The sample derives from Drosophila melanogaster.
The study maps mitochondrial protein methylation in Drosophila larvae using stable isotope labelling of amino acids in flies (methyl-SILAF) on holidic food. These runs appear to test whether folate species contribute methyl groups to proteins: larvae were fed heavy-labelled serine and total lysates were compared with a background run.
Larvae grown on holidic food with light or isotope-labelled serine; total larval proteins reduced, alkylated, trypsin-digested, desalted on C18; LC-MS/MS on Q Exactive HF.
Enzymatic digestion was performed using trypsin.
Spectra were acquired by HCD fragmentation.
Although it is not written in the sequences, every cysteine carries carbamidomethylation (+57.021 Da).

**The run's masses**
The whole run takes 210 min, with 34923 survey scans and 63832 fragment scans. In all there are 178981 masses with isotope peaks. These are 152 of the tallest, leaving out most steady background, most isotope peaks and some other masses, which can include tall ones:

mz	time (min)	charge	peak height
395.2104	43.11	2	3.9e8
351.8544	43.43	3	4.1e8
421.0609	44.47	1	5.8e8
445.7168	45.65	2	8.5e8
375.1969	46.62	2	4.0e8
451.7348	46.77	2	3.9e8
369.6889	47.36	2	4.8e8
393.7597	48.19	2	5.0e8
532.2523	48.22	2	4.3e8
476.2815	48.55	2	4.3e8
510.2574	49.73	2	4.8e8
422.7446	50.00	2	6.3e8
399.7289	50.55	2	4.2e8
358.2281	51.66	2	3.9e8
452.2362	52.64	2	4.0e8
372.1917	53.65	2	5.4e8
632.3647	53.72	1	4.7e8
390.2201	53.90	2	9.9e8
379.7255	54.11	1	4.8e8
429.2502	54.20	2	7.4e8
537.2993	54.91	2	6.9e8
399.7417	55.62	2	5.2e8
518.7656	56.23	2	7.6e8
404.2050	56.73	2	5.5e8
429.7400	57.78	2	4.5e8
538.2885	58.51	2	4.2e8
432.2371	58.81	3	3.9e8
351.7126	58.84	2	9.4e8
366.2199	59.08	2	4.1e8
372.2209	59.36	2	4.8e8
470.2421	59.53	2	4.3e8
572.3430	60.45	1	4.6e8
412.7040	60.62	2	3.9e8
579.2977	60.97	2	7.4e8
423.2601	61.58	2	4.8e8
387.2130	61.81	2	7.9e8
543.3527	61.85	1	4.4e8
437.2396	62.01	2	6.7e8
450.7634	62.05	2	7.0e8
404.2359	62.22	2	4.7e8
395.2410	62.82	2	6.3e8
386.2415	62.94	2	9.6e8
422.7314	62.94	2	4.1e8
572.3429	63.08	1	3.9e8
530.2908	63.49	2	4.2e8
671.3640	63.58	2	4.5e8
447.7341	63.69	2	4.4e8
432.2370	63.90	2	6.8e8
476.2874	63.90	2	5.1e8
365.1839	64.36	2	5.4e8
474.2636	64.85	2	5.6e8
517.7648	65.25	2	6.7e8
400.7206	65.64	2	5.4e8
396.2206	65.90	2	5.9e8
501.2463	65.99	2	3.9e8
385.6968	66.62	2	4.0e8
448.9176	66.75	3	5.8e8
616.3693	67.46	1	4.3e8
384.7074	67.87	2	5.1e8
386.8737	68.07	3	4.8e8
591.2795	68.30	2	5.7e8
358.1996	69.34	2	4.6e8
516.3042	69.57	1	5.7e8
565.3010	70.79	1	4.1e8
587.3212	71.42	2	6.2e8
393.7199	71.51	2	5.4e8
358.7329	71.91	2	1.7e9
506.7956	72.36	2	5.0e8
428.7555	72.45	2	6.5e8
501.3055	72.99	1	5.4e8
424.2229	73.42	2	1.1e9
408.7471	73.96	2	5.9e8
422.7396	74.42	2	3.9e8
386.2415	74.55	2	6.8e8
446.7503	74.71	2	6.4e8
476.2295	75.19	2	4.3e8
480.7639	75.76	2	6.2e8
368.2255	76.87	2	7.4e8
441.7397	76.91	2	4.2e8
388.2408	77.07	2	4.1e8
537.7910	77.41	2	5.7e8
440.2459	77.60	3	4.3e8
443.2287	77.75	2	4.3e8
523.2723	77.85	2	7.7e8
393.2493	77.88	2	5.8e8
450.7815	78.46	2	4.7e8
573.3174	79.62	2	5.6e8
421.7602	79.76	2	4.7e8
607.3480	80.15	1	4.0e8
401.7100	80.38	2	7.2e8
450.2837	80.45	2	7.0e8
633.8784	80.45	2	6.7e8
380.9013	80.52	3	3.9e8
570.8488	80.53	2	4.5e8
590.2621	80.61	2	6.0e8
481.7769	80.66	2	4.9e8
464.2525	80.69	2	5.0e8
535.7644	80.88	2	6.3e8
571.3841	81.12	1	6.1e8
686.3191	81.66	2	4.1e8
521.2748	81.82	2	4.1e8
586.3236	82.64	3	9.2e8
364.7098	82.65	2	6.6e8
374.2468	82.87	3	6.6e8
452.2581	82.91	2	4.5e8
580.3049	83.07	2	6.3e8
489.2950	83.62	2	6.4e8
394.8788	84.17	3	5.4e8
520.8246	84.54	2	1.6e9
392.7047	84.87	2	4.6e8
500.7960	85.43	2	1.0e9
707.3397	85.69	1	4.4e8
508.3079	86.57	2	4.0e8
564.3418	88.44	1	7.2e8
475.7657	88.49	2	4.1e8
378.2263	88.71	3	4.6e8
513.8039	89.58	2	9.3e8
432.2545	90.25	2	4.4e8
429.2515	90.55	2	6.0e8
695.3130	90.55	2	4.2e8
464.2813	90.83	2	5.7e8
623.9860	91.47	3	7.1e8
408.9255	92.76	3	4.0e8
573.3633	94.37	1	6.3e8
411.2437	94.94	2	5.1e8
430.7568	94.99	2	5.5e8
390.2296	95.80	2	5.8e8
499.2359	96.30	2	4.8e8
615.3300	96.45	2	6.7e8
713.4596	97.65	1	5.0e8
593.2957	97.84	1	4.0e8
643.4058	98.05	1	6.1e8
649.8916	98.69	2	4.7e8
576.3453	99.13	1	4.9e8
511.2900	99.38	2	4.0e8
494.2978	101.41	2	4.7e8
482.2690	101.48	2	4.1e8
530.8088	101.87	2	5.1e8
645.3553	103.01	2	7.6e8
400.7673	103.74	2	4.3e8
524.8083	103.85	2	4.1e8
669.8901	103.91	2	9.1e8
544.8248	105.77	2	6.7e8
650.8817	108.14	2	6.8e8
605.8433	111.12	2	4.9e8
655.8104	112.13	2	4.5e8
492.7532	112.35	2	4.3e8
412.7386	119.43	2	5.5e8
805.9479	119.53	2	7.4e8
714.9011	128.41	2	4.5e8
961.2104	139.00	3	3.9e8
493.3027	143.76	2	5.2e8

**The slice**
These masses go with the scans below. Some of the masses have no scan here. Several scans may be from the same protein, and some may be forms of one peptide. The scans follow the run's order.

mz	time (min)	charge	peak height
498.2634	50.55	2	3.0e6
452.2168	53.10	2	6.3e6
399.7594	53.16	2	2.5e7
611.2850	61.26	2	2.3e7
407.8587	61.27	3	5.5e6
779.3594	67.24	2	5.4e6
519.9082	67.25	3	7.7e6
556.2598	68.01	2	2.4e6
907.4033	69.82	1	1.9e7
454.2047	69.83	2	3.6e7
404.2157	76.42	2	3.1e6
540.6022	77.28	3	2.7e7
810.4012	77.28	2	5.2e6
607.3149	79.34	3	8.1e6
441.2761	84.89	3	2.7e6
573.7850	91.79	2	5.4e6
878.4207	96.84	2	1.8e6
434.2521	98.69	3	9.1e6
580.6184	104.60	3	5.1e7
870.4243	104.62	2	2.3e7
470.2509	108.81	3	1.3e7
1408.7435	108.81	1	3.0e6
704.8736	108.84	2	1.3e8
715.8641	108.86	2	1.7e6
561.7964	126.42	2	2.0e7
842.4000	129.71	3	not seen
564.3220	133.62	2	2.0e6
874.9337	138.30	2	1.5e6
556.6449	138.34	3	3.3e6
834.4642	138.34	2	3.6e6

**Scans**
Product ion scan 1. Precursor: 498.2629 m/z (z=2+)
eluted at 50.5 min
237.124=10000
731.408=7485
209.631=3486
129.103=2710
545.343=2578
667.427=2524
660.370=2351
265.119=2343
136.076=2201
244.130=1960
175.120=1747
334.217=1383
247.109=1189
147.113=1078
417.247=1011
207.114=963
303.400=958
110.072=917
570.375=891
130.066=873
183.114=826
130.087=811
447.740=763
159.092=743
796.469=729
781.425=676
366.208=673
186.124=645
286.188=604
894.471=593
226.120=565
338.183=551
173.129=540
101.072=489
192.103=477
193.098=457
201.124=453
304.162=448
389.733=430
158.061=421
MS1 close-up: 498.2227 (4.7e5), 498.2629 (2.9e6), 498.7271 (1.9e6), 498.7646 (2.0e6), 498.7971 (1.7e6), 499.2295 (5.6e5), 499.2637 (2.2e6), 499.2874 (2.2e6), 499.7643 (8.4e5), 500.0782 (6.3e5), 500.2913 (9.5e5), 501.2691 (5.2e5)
Proposed sequence: TYADKIER
Certainty: near certain
Runners-up: none in contention
Protein: Probable isocitrate dehydrogenase [NAD] subunit alpha, mitochondrial (Idh3a, Q9VWH4)
Fragment annotation:
237.124=10000 <a2>
731.408=7485 <y6>
209.631=3486 <?>
129.103=2710 <?>
545.343=2578 <y4>
667.427=2524 <?>
660.370=2351 <y5>
265.119=2343 <b2>
136.076=2201 <imm Y>
244.130=1960 <DK internal>
175.120=1747 <y1>
334.217=1383 <?>
247.109=1189 <b2-H2O>
147.113=1078 <?>
417.247=1011 <y3>
207.114=963 <?>
303.400=958 <?>
110.072=917 <?>
570.375=891 <?>
130.066=873 <?>
183.114=826 <?>
130.087=811 <?>
447.740=763 <y7(2+)>
159.092=743 <?>
796.469=729 <?>
781.425=676 <?>
366.208=673 <y6(2+)>
186.124=645 <?>
286.188=604 <?>
894.471=593 <y7>
226.120=565 <?>
338.183=551 <?>
173.129=540 <?>
101.072=489 <?>
192.103=477 <?>
193.098=457 <?>
201.124=453 <?>
304.162=448 <y2>
389.733=430 <?>
158.061=421 <?>

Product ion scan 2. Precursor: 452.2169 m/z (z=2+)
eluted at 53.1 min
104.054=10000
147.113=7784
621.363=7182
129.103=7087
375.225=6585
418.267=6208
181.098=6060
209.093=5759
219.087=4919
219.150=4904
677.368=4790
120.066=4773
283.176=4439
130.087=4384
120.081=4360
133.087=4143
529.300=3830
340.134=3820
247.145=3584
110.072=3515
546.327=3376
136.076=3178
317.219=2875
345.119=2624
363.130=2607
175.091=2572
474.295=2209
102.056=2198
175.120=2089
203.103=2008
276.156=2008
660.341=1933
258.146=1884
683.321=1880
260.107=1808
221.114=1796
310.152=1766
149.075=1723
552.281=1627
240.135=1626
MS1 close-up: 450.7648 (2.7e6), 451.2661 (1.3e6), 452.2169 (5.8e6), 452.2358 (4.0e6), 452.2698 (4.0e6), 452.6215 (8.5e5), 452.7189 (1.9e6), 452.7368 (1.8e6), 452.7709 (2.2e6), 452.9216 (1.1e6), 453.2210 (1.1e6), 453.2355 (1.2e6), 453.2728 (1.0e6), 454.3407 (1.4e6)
Proposed sequence: MATHLETT
Certainty: long shot
Runners-up: none in contention
Protein: Pterin-4-alpha-carbinolamine dehydratase (Pcd, O76454), if the peptide is right
Fragment annotation:
104.054=10000 <imm M>
147.113=7784 <?>
621.363=7182 <?>
129.103=7087 <?>
375.225=6585 <?>
418.267=6208 <?>
181.098=6060 <?>
209.093=5759 <?>
219.087=4919 <?>
219.150=4904 <?>
677.368=4790 <?>
120.066=4773 <y1>
283.176=4439 <?>
130.087=4384 <?>
120.081=4360 <?>
133.087=4143 <?>
529.300=3830 <?>
340.134=3820 <?>
247.145=3584 <?>
110.072=3515 <imm H>
546.327=3376 <?>
136.076=3178 <?>
317.219=2875 <?>
345.119=2624 <?>
363.130=2607 <?>
175.091=2572 <a2>
474.295=2209 <?>
102.056=2198 <y1-H2O>
175.120=2089 <?>
203.103=2008 <y2-H2O>
276.156=2008 <?>
660.341=1933 <?>
258.146=1884 <?>
683.321=1880 <b6>
260.107=1808 <?>
221.114=1796 <y2>
310.152=1766 <?>
149.075=1723 <?>
552.281=1627 <?>
240.135=1626 <?>

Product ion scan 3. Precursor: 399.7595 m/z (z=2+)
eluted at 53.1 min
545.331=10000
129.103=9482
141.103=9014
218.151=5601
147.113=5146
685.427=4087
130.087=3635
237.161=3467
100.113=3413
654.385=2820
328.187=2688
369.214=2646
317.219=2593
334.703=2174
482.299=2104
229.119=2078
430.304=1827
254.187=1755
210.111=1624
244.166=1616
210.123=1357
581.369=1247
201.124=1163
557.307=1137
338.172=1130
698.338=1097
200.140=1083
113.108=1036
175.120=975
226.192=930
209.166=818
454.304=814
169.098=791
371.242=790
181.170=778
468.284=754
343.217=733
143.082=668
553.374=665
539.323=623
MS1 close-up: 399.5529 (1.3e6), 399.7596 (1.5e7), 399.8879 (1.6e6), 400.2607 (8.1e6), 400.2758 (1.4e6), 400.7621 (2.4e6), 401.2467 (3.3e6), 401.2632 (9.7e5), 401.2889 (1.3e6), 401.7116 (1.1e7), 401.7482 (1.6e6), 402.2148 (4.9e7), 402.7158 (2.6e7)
Proposed sequence: LPKLEAK
Certainty: toss-up
Runners-up: none in contention
Fragment annotation:
545.331=10000 <?>
129.103=9482 <y1-H2O>
141.103=9014 <?>
218.151=5601 <y2>
147.113=5146 <y1>
685.427=4087 <y6>
130.087=3635 <y1-NH3>
237.161=3467 <?>
100.113=3413 <?>
654.385=2820 <?>
328.187=2688 <?>
369.214=2646 <?>
317.219=2593 <?>
334.703=2174 <y6-NH3(2+)>
482.299=2104 <?>
229.119=2078 <?>
430.304=1827 <?>
254.187=1755 <?>
210.111=1624 <?>
244.166=1616 <?>
210.123=1357 <?>
581.369=1247 <b5>
201.124=1163 <y2-NH3>
557.307=1137 <?>
338.172=1130 <?>
698.338=1097 <?>
200.140=1083 <y2-H2O>
113.108=1036 <?>
175.120=975 <?>
226.192=930 <?>
209.166=818 <?>
454.304=814 <?>
169.098=791 <?>
371.242=790 <?>
181.170=778 <?>
468.284=754 <PKLE internal>
343.217=733 <y6(2+)>
143.082=668 <?>
553.374=665 <a5>
539.323=623 <PKLEA internal>

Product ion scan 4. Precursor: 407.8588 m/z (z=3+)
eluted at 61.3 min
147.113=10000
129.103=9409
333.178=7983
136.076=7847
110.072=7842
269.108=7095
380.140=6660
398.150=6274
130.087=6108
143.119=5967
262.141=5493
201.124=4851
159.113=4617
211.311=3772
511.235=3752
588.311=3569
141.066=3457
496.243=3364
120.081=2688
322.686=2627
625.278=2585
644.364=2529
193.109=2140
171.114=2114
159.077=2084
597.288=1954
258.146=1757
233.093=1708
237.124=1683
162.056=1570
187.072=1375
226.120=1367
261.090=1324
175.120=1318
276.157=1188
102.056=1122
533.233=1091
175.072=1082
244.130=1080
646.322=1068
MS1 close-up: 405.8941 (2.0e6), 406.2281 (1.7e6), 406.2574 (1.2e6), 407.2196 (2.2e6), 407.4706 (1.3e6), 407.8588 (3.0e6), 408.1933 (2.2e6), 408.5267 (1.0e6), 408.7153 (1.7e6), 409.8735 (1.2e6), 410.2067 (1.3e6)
Proposed sequence: HMELNTYADK
Certainty: near certain
Runners-up: none in contention
Protein: Probable isocitrate dehydrogenase [NAD] subunit alpha, mitochondrial (Idh3a, Q9VWH4)
Fragment annotation:
147.113=10000 <y1>
129.103=9409 <y1-H2O>
333.178=7983 <y3>
136.076=7847 <imm Y>
110.072=7842 <imm H>
269.108=7095 <b2>
380.140=6660 <b3-H2O>
398.150=6274 <b3>
130.087=6108 <y1-NH3>
143.119=5967 <?>
262.141=5493 <y2>
201.124=4851 <?>
159.113=4617 <?>
211.311=3772 <?>
511.235=3752 <b4>
588.311=3569 <?>
141.066=3457 <?>
496.243=3364 <y4>
120.081=2688 <?>
322.686=2627 <?>
625.278=2585 <b5>
644.364=2529 <?>
193.109=2140 <?>
171.114=2114 <?>
159.077=2084 <AD-CO internal>
597.288=1954 <y5>
258.146=1757 <?>
233.093=1708 <?>
237.124=1683 <?>
162.056=1570 <?>
187.072=1375 <AD internal>
226.120=1367 <?>
261.090=1324 <ME internal>
175.120=1318 <?>
276.157=1188 <?>
102.056=1122 <imm E>
533.233=1091 <?>
175.072=1082 <?>
244.130=1080 <y2-H2O>
646.322=1068 <?>

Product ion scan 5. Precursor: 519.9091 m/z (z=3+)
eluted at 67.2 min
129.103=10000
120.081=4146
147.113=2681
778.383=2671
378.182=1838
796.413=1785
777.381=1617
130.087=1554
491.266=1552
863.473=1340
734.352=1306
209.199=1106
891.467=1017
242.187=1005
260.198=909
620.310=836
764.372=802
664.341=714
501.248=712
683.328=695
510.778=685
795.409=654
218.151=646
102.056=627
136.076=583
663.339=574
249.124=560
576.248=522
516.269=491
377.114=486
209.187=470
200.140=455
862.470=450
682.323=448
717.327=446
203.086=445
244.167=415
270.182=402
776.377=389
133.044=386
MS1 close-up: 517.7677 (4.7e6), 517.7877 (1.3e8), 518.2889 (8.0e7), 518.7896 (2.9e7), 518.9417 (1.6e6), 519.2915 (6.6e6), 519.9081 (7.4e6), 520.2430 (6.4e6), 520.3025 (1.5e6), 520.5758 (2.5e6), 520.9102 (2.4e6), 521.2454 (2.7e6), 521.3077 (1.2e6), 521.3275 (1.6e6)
Proposed sequence: AKCSEFTNEICAK
Certainty: near certain
Runners-up: none in contention
Protein: Probable isocitrate dehydrogenase [NAD] subunit alpha, mitochondrial (Idh3a, Q9VWH4)
Fragment annotation:
129.103=10000 <y1-H2O>
120.081=4146 <imm F>
147.113=2681 <y1>
778.383=2671 <?>
378.182=1838 <y3>
796.413=1785 <?>
777.381=1617 <?>
130.087=1554 <y1-NH3>
491.266=1552 <y4>
863.473=1340 <?>
734.352=1306 <y6>
209.199=1106 <?>
891.467=1017 <?>
242.187=1005 <?>
260.198=909 <?>
620.310=836 <y5>
764.372=802 <?>
664.341=714 <?>
501.248=712 <?>
683.328=695 <?>
510.778=685 <?>
795.409=654 <?>
218.151=646 <y2>
102.056=627 <imm E>
136.076=583 <?>
663.339=574 <?>
249.124=560 <?>
576.248=522 <b5>
516.269=491 <?>
377.114=486 <CSE internal>
209.187=470 <?>
200.140=455 <b2>
862.470=450 <?>
682.323=448 <?>
717.327=446 <y6-NH3>
203.086=445 <?>
244.167=415 <?>
270.182=402 <?>
776.377=389 <?>
133.044=386 <imm C(cam)>

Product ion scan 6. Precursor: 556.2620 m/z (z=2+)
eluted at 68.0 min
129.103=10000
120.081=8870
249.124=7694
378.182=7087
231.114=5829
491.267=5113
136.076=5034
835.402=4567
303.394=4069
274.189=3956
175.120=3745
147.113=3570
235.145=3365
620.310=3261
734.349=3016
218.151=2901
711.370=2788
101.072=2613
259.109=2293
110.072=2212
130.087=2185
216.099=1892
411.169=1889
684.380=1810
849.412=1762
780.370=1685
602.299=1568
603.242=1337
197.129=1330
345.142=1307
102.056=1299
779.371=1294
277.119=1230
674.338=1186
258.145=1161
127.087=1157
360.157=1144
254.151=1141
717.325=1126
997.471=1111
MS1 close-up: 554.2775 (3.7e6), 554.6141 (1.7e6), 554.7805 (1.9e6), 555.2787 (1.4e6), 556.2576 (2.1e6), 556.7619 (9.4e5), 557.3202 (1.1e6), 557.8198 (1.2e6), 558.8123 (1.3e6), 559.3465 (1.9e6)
Relative to scan 5, the neutral mass is about 446.20 Da lighter. Shared peaks include scan 5's y1, y2, y3, y4 and y5.
Proposed sequence: EFTNEICAK
Certainty: near certain
Runners-up: none in contention
Protein: Probable isocitrate dehydrogenase [NAD] subunit alpha, mitochondrial (Idh3a, Q9VWH4)
Fragment annotation:
129.103=10000 <y1-H2O>
120.081=8870 <imm F>
249.124=7694 <a2>
378.182=7087 <y3>
231.114=5829 <?>
491.267=5113 <y4>
136.076=5034 <?>
835.402=4567 <y7>
303.394=4069 <?>
274.189=3956 <?>
175.120=3745 <?>
147.113=3570 <y1>
235.145=3365 <?>
620.310=3261 <y5>
734.349=3016 <?>
218.151=2901 <y2>
711.370=2788 <?>
101.072=2613 <?>
259.109=2293 <b2-H2O>
110.072=2212 <?>
130.087=2185 <y1-NH3>
216.099=1892 <TN internal>
411.169=1889 <?>
684.380=1810 <?>
849.412=1762 <?>
780.370=1685 <?>
602.299=1568 <y5-H2O>
603.242=1337 <b5-H2O>
197.129=1330 <?>
345.142=1307 <TNE internal>
102.056=1299 <a1>
779.371=1294 <?>
277.119=1230 <b2>
674.338=1186 <?>
258.145=1161 <?>
127.087=1157 <?>
360.157=1144 <b3-H2O>
254.151=1141 <?>
717.325=1126 <y6-NH3>
997.471=1111 <?>

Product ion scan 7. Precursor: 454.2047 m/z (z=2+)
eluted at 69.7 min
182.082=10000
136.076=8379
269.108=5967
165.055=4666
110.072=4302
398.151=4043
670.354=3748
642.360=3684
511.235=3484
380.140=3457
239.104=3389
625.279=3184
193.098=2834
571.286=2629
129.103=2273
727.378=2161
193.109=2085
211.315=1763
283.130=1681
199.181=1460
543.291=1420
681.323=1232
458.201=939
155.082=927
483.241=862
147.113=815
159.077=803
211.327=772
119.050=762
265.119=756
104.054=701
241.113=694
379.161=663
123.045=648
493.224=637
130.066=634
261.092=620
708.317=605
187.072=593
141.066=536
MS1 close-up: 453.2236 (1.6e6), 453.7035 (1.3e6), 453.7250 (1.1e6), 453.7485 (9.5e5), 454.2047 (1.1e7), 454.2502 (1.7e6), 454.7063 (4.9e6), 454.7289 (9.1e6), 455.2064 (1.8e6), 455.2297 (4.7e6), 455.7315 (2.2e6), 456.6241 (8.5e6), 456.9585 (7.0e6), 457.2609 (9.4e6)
Against scan 4, the neutral mass is about 314.16 Da lighter. Shared peaks include scan 4's b2, b3, b4 and b5. Moved by the same mass: scan 4's y4 to 182.082 (y1 here), y5 to 283.130 (y2 here).
Proposed sequence: HMELNTY
Certainty: near certain
Runners-up: none in contention
Protein: Probable isocitrate dehydrogenase [NAD] subunit alpha, mitochondrial (Idh3a, Q9VWH4)
Fragment annotation:
182.082=10000 <y1>
136.076=8379 <imm Y>
269.108=5967 <b2>
165.055=4666 <?>
110.072=4302 <imm H>
398.151=4043 <b3>
670.354=3748 <?>
642.360=3684 <?>
511.235=3484 <b4>
380.140=3457 <b3-H2O>
239.104=3389 <?>
625.279=3184 <b5>
193.098=2834 <?>
571.286=2629 <?>
129.103=2273 <?>
727.378=2161 <?>
193.109=2085 <?>
211.315=1763 <?>
283.130=1681 <y2>
199.181=1460 <?>
543.291=1420 <?>
681.323=1232 <?>
458.201=939 <?>
155.082=927 <?>
483.241=862 <a4>
147.113=815 <?>
159.077=803 <?>
211.327=772 <?>
119.050=762 <?>
265.119=756 <y2-H2O>
104.054=701 <imm M>
241.113=694 <a2>
379.161=663 <y3-H2O>
123.045=648 <?>
493.224=637 <b4-H2O>
130.066=634 <?>
261.092=620 <ME internal>
708.317=605 <b6-H2O>
187.072=593 <?>
141.066=536 <?>

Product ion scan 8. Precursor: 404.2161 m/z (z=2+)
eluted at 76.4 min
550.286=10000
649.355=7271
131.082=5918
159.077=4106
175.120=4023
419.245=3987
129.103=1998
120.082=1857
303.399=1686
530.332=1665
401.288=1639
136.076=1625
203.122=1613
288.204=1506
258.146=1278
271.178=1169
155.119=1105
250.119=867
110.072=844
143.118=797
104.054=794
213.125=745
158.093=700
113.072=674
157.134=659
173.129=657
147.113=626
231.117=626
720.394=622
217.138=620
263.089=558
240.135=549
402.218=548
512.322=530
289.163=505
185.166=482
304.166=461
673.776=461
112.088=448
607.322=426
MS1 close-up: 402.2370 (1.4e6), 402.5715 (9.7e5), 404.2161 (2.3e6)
Proposed sequence: SAVMMLR
Certainty: near certain
Runners-up: none in contention
Protein: Probable isocitrate dehydrogenase [NAD] subunit alpha, mitochondrial (Idh3a, Q9VWH4)
Fragment annotation:
550.286=10000 <y4>
649.355=7271 <y5>
131.082=5918 <a2>
159.077=4106 <b2>
175.120=4023 <y1>
419.245=3987 <y3>
129.103=1998 <?>
120.082=1857 <?>
303.399=1686 <?>
530.332=1665 <?>
401.288=1639 <?>
136.076=1625 <?>
203.122=1613 <VM-CO internal>
288.204=1506 <y2>
258.146=1278 <b3>
271.178=1169 <y2-NH3>
155.119=1105 <?>
250.119=867 <?>
110.072=844 <?>
143.118=797 <?>
104.054=794 <imm M>
213.125=745 <?>
158.093=700 <y1-NH3>
113.072=674 <?>
157.134=659 <?>
173.129=657 <?>
147.113=626 <?>
231.117=626 <VM internal>
720.394=622 <y6>
217.138=620 <?>
263.089=558 <MM internal>
240.135=549 <b3-H2O>
402.218=548 <y3-NH3>
512.322=530 <?>
289.163=505 <?>
185.166=482 <?>
304.166=461 <?>
673.776=461 <?>
112.088=448 <imm R-NH3>
607.322=426 <?>

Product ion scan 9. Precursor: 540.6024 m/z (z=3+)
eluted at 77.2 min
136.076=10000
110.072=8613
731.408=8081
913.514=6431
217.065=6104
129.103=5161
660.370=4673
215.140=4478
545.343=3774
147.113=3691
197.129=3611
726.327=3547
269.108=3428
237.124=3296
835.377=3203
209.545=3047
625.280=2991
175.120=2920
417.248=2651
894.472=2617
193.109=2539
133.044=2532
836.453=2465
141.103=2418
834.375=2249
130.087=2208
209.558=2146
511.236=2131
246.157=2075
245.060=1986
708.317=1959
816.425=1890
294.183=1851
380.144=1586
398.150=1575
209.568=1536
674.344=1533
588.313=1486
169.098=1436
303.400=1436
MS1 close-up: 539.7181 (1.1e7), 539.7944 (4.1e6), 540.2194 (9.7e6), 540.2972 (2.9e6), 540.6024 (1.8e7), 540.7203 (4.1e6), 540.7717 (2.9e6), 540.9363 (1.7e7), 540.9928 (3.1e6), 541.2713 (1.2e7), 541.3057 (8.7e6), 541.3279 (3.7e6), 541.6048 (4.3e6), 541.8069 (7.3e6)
Relative to scan 4, the neutral mass is about 398.23 Da heavier. Shared peaks include that scan's b2, b3, b4 and b5. Shifted by that mass: scan 4's y1 to 545.343 (y4 here), y2 to 660.370 (y5 here), y3 to 731.408 (y6 here), y4 to 894.472 (y7 here).
Proposed sequence: HMELNTYADKIER
Certainty: near certain
Runners-up: none in contention
Protein: Probable isocitrate dehydrogenase [NAD] subunit alpha, mitochondrial (Idh3a, Q9VWH4)
Fragment annotation:
136.076=10000 <imm Y>
110.072=8613 <imm H>
731.408=8081 <y6>
913.514=6431 <?>
217.065=6104 <?>
129.103=5161 <?>
660.370=4673 <y5>
215.140=4478 <?>
545.343=3774 <y4>
147.113=3691 <?>
197.129=3611 <?>
726.327=3547 <b6>
269.108=3428 <b2>
237.124=3296 <?>
835.377=3203 <?>
209.545=3047 <?>
625.280=2991 <b5>
175.120=2920 <y1>
417.248=2651 <y3>
894.472=2617 <y7>
193.109=2539 <?>
133.044=2532 <?>
836.453=2465 <?>
141.103=2418 <?>
834.375=2249 <?>
130.087=2208 <?>
209.558=2146 <?>
511.236=2131 <b4>
246.157=2075 <?>
245.060=1986 <?>
708.317=1959 <b6-H2O>
816.425=1890 <?>
294.183=1851 <?>
380.144=1586 <b3-H2O>
398.150=1575 <b3>
209.568=1536 <?>
674.344=1533 <?>
588.313=1486 <?>
169.098=1436 <?>
303.400=1436 <?>

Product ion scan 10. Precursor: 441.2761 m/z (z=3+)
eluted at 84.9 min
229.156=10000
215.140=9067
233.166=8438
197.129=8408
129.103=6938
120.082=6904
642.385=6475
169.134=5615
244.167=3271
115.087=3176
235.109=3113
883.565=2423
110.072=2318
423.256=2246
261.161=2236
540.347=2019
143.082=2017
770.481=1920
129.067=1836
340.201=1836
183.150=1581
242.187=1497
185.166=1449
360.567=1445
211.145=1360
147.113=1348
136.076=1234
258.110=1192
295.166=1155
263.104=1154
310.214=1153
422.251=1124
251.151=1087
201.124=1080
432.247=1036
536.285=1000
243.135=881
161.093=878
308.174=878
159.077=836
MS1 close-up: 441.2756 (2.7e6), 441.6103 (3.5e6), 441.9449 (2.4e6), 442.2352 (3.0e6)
Proposed sequence: EIPVIKPISTPK
Certainty: near certain
Runners-up: none in contention
Protein: RE54691p (Dmel\CG3803, Q9W1F5)
Fragment annotation:
229.156=10000 <?>
215.140=9067 <a2>
233.166=8438 <?>
197.129=8408 <?>
129.103=6938 <y1-H2O>
120.082=6904 <?>
642.385=6475 <y6>
169.134=5615 <?>
244.167=3271 <y2>
115.087=3176 <?>
235.109=3113 <?>
883.565=2423 <y8>
110.072=2318 <?>
423.256=2246 <?>
261.161=2236 <?>
540.347=2019 <y10(2+)>
143.082=2017 <?>
770.481=1920 <y7>
129.067=1836 <?>
340.201=1836 <?>
183.150=1581 <?>
242.187=1497 <?>
185.166=1449 <?>
360.567=1445 <y10(3+)>
211.145=1360 <?>
147.113=1348 <y1>
136.076=1234 <?>
258.110=1192 <?>
295.166=1155 <?>
263.104=1154 <?>
310.214=1153 <IPV internal>
422.251=1124 <?>
251.151=1087 <?>
201.124=1080 <?>
432.247=1036 <y4>
536.285=1000 <?>
243.135=881 <b2>
161.093=878 <?>
308.174=878 <?>
159.077=836 <?>

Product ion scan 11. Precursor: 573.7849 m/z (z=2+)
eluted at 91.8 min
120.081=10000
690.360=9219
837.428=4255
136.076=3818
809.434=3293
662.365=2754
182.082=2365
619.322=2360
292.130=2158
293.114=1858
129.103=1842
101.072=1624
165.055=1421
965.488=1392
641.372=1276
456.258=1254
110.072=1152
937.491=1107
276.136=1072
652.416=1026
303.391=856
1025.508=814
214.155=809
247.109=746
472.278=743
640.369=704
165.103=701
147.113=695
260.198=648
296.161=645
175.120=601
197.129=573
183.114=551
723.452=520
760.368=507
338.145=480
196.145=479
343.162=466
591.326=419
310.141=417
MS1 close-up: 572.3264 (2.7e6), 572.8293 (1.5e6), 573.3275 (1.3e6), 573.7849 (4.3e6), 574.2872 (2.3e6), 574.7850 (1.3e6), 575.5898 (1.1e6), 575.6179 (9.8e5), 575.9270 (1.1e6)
Proposed sequence: RVAEYAFQY
Certainty: near certain
Runners-up: none in contention
Protein: Probable isocitrate dehydrogenase [NAD] subunit alpha, mitochondrial (Idh3a, Q9VWH4)
Fragment annotation:
120.081=10000 <imm F>
690.360=9219 <b6>
837.428=4255 <b7>
136.076=3818 <imm Y>
809.434=3293 <a7>
662.365=2754 <a6>
182.082=2365 <y1>
619.322=2360 <b5>
292.130=2158 <y2-H2O>
293.114=1858 <y2-NH3>
129.103=1842 <?>
101.072=1624 <imm Q>
165.055=1421 <?>
965.488=1392 <b8>
641.372=1276 <?>
456.258=1254 <b4>
110.072=1152 <?>
937.491=1107 <a8>
276.136=1072 <FQ internal>
652.416=1026 <?>
303.391=856 <?>
1025.508=814 <?>
214.155=809 <?>
247.109=746 <?>
472.278=743 <?>
640.369=704 <?>
165.103=701 <?>
147.113=695 <?>
260.198=648 <?>
296.161=645 <?>
175.120=601 <?>
197.129=573 <?>
183.114=551 <?>
723.452=520 <?>
760.368=507 <?>
338.145=480 <?>
196.145=479 <?>
343.162=466 <?>
591.326=419 <a5>
310.141=417 <y2>

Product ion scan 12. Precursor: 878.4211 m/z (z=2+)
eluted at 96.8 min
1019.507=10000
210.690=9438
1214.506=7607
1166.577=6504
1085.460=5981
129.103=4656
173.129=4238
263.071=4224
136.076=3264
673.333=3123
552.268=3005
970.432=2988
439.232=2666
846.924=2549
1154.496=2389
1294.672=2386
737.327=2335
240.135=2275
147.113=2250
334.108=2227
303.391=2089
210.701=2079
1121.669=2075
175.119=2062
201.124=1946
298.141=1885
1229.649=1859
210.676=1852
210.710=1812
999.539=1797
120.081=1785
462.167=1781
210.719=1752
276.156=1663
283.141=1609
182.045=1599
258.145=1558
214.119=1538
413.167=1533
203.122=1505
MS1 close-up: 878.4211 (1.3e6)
Proposed sequence: DM[Oxidation]AQKFPEIQFEEK
Certainty: near certain
Runners-up: none in contention
Protein: Probable isocitrate dehydrogenase [NAD] subunit alpha, mitochondrial (Idh3a, Q9VWH4)
Fragment annotation:
1019.507=10000 <y8>
210.690=9438 <?>
1214.506=7607 <?>
1166.577=6504 <y9>
1085.460=5981 <?>
129.103=4656 <y1-H2O>
173.129=4238 <?>
263.071=4224 <b2>
136.076=3264 <?>
673.333=3123 <b6-CH4SO>
552.268=3005 <y4>
970.432=2988 <?>
439.232=2666 <?>
846.924=2549 <?>
1154.496=2389 <?>
1294.672=2386 <y10>
737.327=2335 <b6>
240.135=2275 <?>
147.113=2250 <y1>
334.108=2227 <b3>
303.391=2089 <?>
210.701=2079 <?>
1121.669=2075 <?>
175.119=2062 <?>
201.124=1946 <?>
298.141=1885 <?>
1229.649=1859 <?>
210.676=1852 <?>
210.710=1812 <?>
999.539=1797 <?>
120.081=1785 <imm F>
462.167=1781 <b4>
210.719=1752 <?>
276.156=1663 <y2>
283.141=1609 <?>
182.045=1599 <?>
258.145=1558 <y2-H2O>
214.119=1538 <?>
413.167=1533 <?>
203.122=1505 <?>

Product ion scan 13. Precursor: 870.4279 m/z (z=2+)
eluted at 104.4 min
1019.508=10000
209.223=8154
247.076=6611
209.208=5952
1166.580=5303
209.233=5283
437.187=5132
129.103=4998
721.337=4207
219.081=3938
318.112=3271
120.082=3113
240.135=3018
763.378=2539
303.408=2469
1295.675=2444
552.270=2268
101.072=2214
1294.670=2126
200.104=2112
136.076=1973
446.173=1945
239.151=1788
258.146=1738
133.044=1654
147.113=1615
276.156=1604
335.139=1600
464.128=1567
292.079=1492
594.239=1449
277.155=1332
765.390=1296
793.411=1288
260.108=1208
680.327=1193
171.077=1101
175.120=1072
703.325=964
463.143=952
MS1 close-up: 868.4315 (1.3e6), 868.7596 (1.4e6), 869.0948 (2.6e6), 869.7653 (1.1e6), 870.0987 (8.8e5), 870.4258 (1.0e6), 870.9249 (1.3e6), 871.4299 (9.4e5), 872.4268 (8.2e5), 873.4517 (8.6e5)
Relative to scan 12, the neutral mass is about 15.99 Da lighter. The peaks in common include scan 12's y1, y2, y4, y8, y9 and y10. Shifted by that mass: that scan's b3 to 318.112, b4 to 446.173, b6 to 721.337.
Proposed sequence: DMAQKFPEIQFEEK
Certainty: very likely
Runners-up: none in contention
Protein: Probable isocitrate dehydrogenase [NAD] subunit alpha, mitochondrial (Idh3a, Q9VWH4)
Fragment annotation:
1019.508=10000 <y8>
209.223=8154 <?>
247.076=6611 <b2>
209.208=5952 <?>
1166.580=5303 <y9>
209.233=5283 <?>
437.187=5132 <?>
129.103=4998 <y1-H2O>
721.337=4207 <b6>
219.081=3938 <a2>
318.112=3271 <b3>
120.082=3113 <imm F>
240.135=3018 <?>
763.378=2539 <?>
303.408=2469 <?>
1295.675=2444 <y10 13C>
552.270=2268 <y4>
101.072=2214 <imm Q>
1294.670=2126 <y10>
200.104=2112 <AQ internal>
136.076=1973 <?>
446.173=1945 <b4>
239.151=1788 <?>
258.146=1738 <y2-H2O>
133.044=1654 <?>
147.113=1615 <y1>
276.156=1604 <y2>
335.139=1600 <?>
464.128=1567 <?>
292.079=1492 <?>
594.239=1449 <?>
277.155=1332 <?>
765.390=1296 <?>
793.411=1288 <y6>
260.108=1208 <?>
680.327=1193 <y5>
171.077=1101 <?>
175.120=1072 <?>
703.325=964 <b6-H2O>
463.143=952 <?>

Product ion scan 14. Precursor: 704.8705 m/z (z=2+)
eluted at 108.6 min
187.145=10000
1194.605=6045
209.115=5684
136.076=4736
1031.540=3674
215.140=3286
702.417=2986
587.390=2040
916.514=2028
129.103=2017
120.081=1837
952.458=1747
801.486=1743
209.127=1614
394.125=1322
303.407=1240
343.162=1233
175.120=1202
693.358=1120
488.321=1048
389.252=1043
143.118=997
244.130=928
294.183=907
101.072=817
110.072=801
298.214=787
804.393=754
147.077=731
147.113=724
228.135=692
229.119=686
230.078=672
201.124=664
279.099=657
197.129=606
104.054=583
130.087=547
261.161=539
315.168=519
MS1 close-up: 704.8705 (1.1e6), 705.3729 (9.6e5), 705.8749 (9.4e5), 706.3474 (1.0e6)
Proposed sequence: TLYDDVDVVTIR
Certainty: near certain
Runners-up: none in contention
Protein: Probable isocitrate dehydrogenase [NAD] subunit alpha, mitochondrial (Idh3a, Q9VWH4)
Fragment annotation:
187.145=10000 <a2>
1194.605=6045 <y10>
209.115=5684 <?>
136.076=4736 <imm Y>
1031.540=3674 <y9>
215.140=3286 <b2>
702.417=2986 <y6>
587.390=2040 <y5>
916.514=2028 <y8>
129.103=2017 <?>
120.081=1837 <?>
952.458=1747 <?>
801.486=1743 <y7>
209.127=1614 <?>
394.125=1322 <YDD internal>
303.407=1240 <?>
343.162=1233 <?>
175.120=1202 <y1>
693.358=1120 <?>
488.321=1048 <y4>
389.252=1043 <y3>
143.118=997 <?>
244.130=928 <?>
294.183=907 <?>
101.072=817 <?>
110.072=801 <?>
298.214=787 <?>
804.393=754 <?>
147.077=731 <?>
147.113=724 <?>
228.135=692 <?>
229.119=686 <?>
230.078=672 <?>
201.124=664 <VT internal>
279.099=657 <YD internal>
197.129=606 <b2-H2O>
104.054=583 <?>
130.087=547 <?>
261.161=539 <?>
315.168=519 <?>

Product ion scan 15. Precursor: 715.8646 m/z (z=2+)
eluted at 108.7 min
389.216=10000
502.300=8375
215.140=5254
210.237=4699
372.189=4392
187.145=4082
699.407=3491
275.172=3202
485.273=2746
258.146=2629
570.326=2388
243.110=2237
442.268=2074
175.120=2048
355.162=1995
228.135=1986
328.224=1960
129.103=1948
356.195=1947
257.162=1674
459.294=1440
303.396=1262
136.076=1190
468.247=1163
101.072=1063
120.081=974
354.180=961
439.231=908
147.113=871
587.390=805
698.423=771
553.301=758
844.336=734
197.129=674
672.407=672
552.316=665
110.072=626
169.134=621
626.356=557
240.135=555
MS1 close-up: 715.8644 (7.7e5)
Proposed sequence: TLYDDVDVVTIR, carrying a sodium ion in place of a proton (+21.982 Da) at an undetermined site
Certainty: long shot
Runners-up: none in contention
Protein: Probable isocitrate dehydrogenase [NAD] subunit alpha, mitochondrial (Idh3a, Q9VWH4), if the peptide is right
Fragment annotation:
389.216=10000 <?>
502.300=8375 <?>
215.140=5254 <b2>
210.237=4699 <?>
372.189=4392 <?>
187.145=4082 <a2>
699.407=3491 <?>
275.172=3202 <?>
485.273=2746 <?>
258.146=2629 <?>
570.326=2388 <?>
243.110=2237 <?>
442.268=2074 <?>
175.120=2048 <y1>
355.162=1995 <?>
228.135=1986 <?>
328.224=1960 <?>
129.103=1948 <?>
356.195=1947 <?>
257.162=1674 <?>
459.294=1440 <?>
303.396=1262 <?>
136.076=1190 <imm Y>
468.247=1163 <?>
101.072=1063 <?>
120.081=974 <?>
354.180=961 <?>
439.231=908 <?>
147.113=871 <?>
587.390=805 <y5>
698.423=771 <?>
553.301=758 <?>
844.336=734 <b7>
197.129=674 <b2-H2O>
672.407=672 <?>
552.316=665 <?>
110.072=626 <?>
169.134=621 <?>
626.356=557 <?>
240.135=555 <?>

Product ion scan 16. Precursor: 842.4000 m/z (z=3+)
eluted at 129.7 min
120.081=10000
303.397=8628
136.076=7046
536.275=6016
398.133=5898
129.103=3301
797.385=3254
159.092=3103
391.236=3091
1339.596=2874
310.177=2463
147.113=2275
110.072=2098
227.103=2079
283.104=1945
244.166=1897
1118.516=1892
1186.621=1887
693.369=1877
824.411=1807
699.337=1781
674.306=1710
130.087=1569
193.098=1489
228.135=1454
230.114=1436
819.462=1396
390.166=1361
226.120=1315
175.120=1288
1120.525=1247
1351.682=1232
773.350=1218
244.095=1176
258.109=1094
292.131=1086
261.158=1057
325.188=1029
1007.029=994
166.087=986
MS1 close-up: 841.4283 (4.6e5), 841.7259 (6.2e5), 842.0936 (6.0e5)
Proposed sequence: TQEEWVQEFNLYQQYPEYK isolated at M+3
Certainty: very likely
Runners-up: none in contention
Protein: RE54691p (Dmel\CG3803, Q9W1F5)
Fragment annotation:
120.081=10000 <imm F>
303.397=8628 <?>
136.076=7046 <imm Y>
536.275=6016 <y4>
398.133=5898 <?>
129.103=3301 <y1-H2O>
797.385=3254 <?>
159.092=3103 <imm W>
391.236=3091 <?>
1339.596=2874 <?>
310.177=2463 <y2>
147.113=2275 <y1>
110.072=2098 <?>
227.103=2079 <?>
283.104=1945 <?>
244.166=1897 <?>
1118.516=1892 <y8>
1186.621=1887 <?>
693.369=1877 <?>
824.411=1807 <?>
699.337=1781 <y5>
674.306=1710 <?>
130.087=1569 <y1-NH3>
193.098=1489 <?>
228.135=1454 <?>
230.114=1436 <b2>
819.462=1396 <?>
390.166=1361 <YPE internal>
226.120=1315 <?>
175.120=1288 <?>
1120.525=1247 <?>
1351.682=1232 <?>
773.350=1218 <b6>
244.095=1176 <?>
258.109=1094 <?>
292.131=1086 <?>
261.158=1057 <?>
325.188=1029 <?>
1007.029=994 <?>
166.087=986 <?>

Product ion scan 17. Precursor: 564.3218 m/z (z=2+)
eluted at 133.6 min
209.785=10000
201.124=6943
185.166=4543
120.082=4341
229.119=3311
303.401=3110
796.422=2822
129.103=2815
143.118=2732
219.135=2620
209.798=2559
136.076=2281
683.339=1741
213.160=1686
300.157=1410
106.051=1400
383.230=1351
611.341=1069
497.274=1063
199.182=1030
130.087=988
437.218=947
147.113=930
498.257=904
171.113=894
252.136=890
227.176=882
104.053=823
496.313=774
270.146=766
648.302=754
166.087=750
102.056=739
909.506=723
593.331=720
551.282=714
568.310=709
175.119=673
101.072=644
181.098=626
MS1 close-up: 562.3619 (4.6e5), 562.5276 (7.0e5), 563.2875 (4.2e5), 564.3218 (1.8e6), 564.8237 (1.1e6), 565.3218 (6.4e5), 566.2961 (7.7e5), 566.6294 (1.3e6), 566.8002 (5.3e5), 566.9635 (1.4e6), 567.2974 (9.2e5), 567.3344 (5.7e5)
Proposed sequence: DLANPTALLLS
Certainty: near certain
Runners-up: none in contention
Protein: Probable isocitrate dehydrogenase [NAD] subunit alpha, mitochondrial (Idh3a, Q9VWH4)
Fragment annotation:
209.785=10000 <?>
201.124=6943 <a2>
185.166=4543 <?>
120.082=4341 <?>
229.119=3311 <b2>
303.401=3110 <?>
796.422=2822 <b8>
129.103=2815 <?>
143.118=2732 <?>
219.135=2620 <y2>
209.798=2559 <?>
136.076=2281 <?>
683.339=1741 <b7>
213.160=1686 <?>
300.157=1410 <b3>
106.051=1400 <y1>
383.230=1351 <PTAL internal>
611.341=1069 <?>
497.274=1063 <?>
199.182=1030 <?>
130.087=988 <?>
437.218=947 <?>
147.113=930 <?>
498.257=904 <?>
171.113=894 <?>
252.136=890 <PTA-H2O internal>
227.176=882 <?>
104.053=823 <?>
496.313=774 <PTALL internal>
270.146=766 <PTA internal>
648.302=754 <?>
166.087=750 <?>
102.056=739 <?>
909.506=723 <b9>
593.331=720 <?>
551.282=714 <?>
568.310=709 <?>
175.119=673 <?>
101.072=644 <?>
181.098=626 <?>

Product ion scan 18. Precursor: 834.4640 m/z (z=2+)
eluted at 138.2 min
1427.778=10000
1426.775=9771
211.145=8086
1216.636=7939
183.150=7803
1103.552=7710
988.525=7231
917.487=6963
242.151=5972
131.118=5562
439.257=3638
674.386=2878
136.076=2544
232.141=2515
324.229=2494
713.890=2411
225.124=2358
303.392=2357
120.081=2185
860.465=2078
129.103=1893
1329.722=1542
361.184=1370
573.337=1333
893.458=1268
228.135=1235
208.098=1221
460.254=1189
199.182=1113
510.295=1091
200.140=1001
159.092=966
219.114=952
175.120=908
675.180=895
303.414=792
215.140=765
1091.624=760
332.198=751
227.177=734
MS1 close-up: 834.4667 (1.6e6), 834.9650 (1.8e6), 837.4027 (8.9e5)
Proposed sequence: LQPLLDAGWTLVEGR
Certainty: near certain
Runners-up: none in contention
Protein: Pterin-4-alpha-carbinolamine dehydratase (Pcd, O76454)
Fragment annotation:
1427.778=10000 <y13 13C>
1426.775=9771 <y13>
211.145=8086 <PL internal>
1216.636=7939 <y11>
183.150=7803 <PL-CO internal>
1103.552=7710 <y10>
988.525=7231 <y9>
917.487=6963 <y8>
242.151=5972 <b2>
131.118=5562 <?>
439.257=3638 <PLLD internal>
674.386=2878 <y6>
136.076=2544 <?>
232.141=2515 <y2>
324.229=2494 <PLL internal>
713.890=2411 <y13(2+)>
225.124=2358 <b2-NH3>
303.392=2357 <?>
120.081=2185 <?>
860.465=2078 <y7>
129.103=1893 <?>
1329.722=1542 <y12>
361.184=1370 <y3>
573.337=1333 <y5>
893.458=1268 <?>
228.135=1235 <?>
208.098=1221 <?>
460.254=1189 <y4>
199.182=1113 <LL-CO internal>
510.295=1091 <PLLDA internal>
200.140=1001 <?>
159.092=966 <imm W>
219.114=952 <?>
175.120=908 <y1>
675.180=895 <?>
303.414=792 <?>
215.140=765 <TL internal>
1091.624=760 <?>
332.198=751 <?>
227.177=734 <LL internal>

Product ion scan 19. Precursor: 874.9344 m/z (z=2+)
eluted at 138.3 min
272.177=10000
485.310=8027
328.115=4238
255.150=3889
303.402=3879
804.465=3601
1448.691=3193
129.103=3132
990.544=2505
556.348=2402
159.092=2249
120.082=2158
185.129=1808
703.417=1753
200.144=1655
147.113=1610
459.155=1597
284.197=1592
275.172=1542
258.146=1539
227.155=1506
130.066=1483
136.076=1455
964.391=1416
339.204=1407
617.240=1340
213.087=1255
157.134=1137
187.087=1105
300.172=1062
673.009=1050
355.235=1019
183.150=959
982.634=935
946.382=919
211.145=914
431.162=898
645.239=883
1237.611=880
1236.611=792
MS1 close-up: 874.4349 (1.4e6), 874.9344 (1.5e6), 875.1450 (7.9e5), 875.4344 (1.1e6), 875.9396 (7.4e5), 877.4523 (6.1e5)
Proposed sequence: WIPDDMWTFAPIQK isolated at M+1
Certainty: near certain
Runners-up: none in contention
Protein: RE54691p (Dmel\CG3803, Q9W1F5)
Fragment annotation:
272.177=10000 <a2>
485.310=8027 <y4>
328.115=4238 <PDD internal>
255.150=3889 <?>
303.402=3879 <?>
804.465=3601 <y7>
1448.691=3193 <y12>
129.103=3132 <y1-H2O>
990.544=2505 <y8>
556.348=2402 <y5>
159.092=2249 <imm W>
120.082=2158 <imm F>
185.129=1808 <?>
703.417=1753 <y6>
200.144=1655 <?>
147.113=1610 <y1>
459.155=1597 <PDDM internal>
284.197=1592 <?>
275.172=1542 <y2>
258.146=1539 <y2-NH3>
227.155=1506 <?>
130.066=1483 <?>
136.076=1455 <?>
964.391=1416 <?>
339.204=1407 <PIQ internal>
617.240=1340 <?>
213.087=1255 <PD internal>
157.134=1137 <?>
187.087=1105 <?>
300.172=1062 <b2>
673.009=1050 <?>
355.235=1019 <?>
183.150=959 <IP-CO internal>
982.634=935 <?>
946.382=919 <?>
211.145=914 <IP internal>
431.162=898 <?>
645.239=883 <PDDMW internal>
1237.611=880 <y10 13C>
1236.611=792 <y10>

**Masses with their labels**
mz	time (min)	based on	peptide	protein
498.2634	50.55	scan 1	TYADKIER	Idh3a
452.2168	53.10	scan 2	MATHLETT (only a guess)	Pcd, if the peptide is right
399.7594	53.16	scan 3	LPKLEAK (uncertain)	-
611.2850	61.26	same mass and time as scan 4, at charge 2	HMELNTYADK	Idh3a
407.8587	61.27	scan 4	HMELNTYADK	Idh3a
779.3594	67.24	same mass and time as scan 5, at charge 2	AKCSEFTNEICAK	Idh3a
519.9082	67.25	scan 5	AKCSEFTNEICAK	Idh3a
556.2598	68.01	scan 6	EFTNEICAK	Idh3a
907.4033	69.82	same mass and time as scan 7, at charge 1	HMELNTY	Idh3a
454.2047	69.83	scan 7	HMELNTY	Idh3a
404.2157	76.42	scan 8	SAVMMLR	Idh3a
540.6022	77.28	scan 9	HMELNTYADKIER	Idh3a
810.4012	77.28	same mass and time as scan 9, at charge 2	HMELNTYADKIER	Idh3a
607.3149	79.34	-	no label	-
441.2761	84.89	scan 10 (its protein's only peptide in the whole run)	EIPVIKPISTPK	RE54691p (Q9W1F5) (rests on one peptide)
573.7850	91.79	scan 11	RVAEYAFQY	Idh3a
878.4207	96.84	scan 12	DM[Oxidation]AQKFPEIQFEEK	Idh3a
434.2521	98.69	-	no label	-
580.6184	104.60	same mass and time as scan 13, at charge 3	DMAQKFPEIQFEEK	Idh3a
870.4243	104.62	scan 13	DMAQKFPEIQFEEK	Idh3a
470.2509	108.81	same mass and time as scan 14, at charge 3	TLYDDVDVVTIR	Idh3a
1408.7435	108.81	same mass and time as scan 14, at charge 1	TLYDDVDVVTIR	Idh3a
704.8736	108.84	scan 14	TLYDDVDVVTIR	Idh3a
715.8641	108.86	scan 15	TLYDDVDVVTIR with a sodium ion in place of a proton (+21.982 Da) (unlocalised) (only a guess)	Idh3a, if the peptide is right
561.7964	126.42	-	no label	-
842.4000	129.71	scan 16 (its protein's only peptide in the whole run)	TQEEWVQEFNLYQQYPEYK isolated at M+3	RE54691p (Q9W1F5) (rests on one peptide)
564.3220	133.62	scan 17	DLANPTALLLS	Idh3a
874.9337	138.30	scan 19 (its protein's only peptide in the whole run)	WIPDDMWTFAPIQK isolated at M+1	RE54691p (Q9W1F5) (rests on one peptide)
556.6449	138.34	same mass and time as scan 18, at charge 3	LQPLLDAGWTLVEGR	Pcd
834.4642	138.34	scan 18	LQPLLDAGWTLVEGR	Pcd

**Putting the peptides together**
- Scans 1, 4, 5, 6, 7, 8, 9, 11, 12, 13, 14 and 17: 11 peptides of Probable isocitrate dehydrogenase [NAD] subunit alpha, mitochondrial (Idh3a, Q9VWH4). These scans cover residues 151-162, 194-202, 233-246, 315-344 and 364-376 of its 377 residues. Scan 15 may belong here too.
- Scans 10, 16 and 19: 3 peptides of RE54691p (Dmel\CG3803, Q9W1F5). These scans cover residues 32-43, 91-109 and 280-293 of its 393 residues.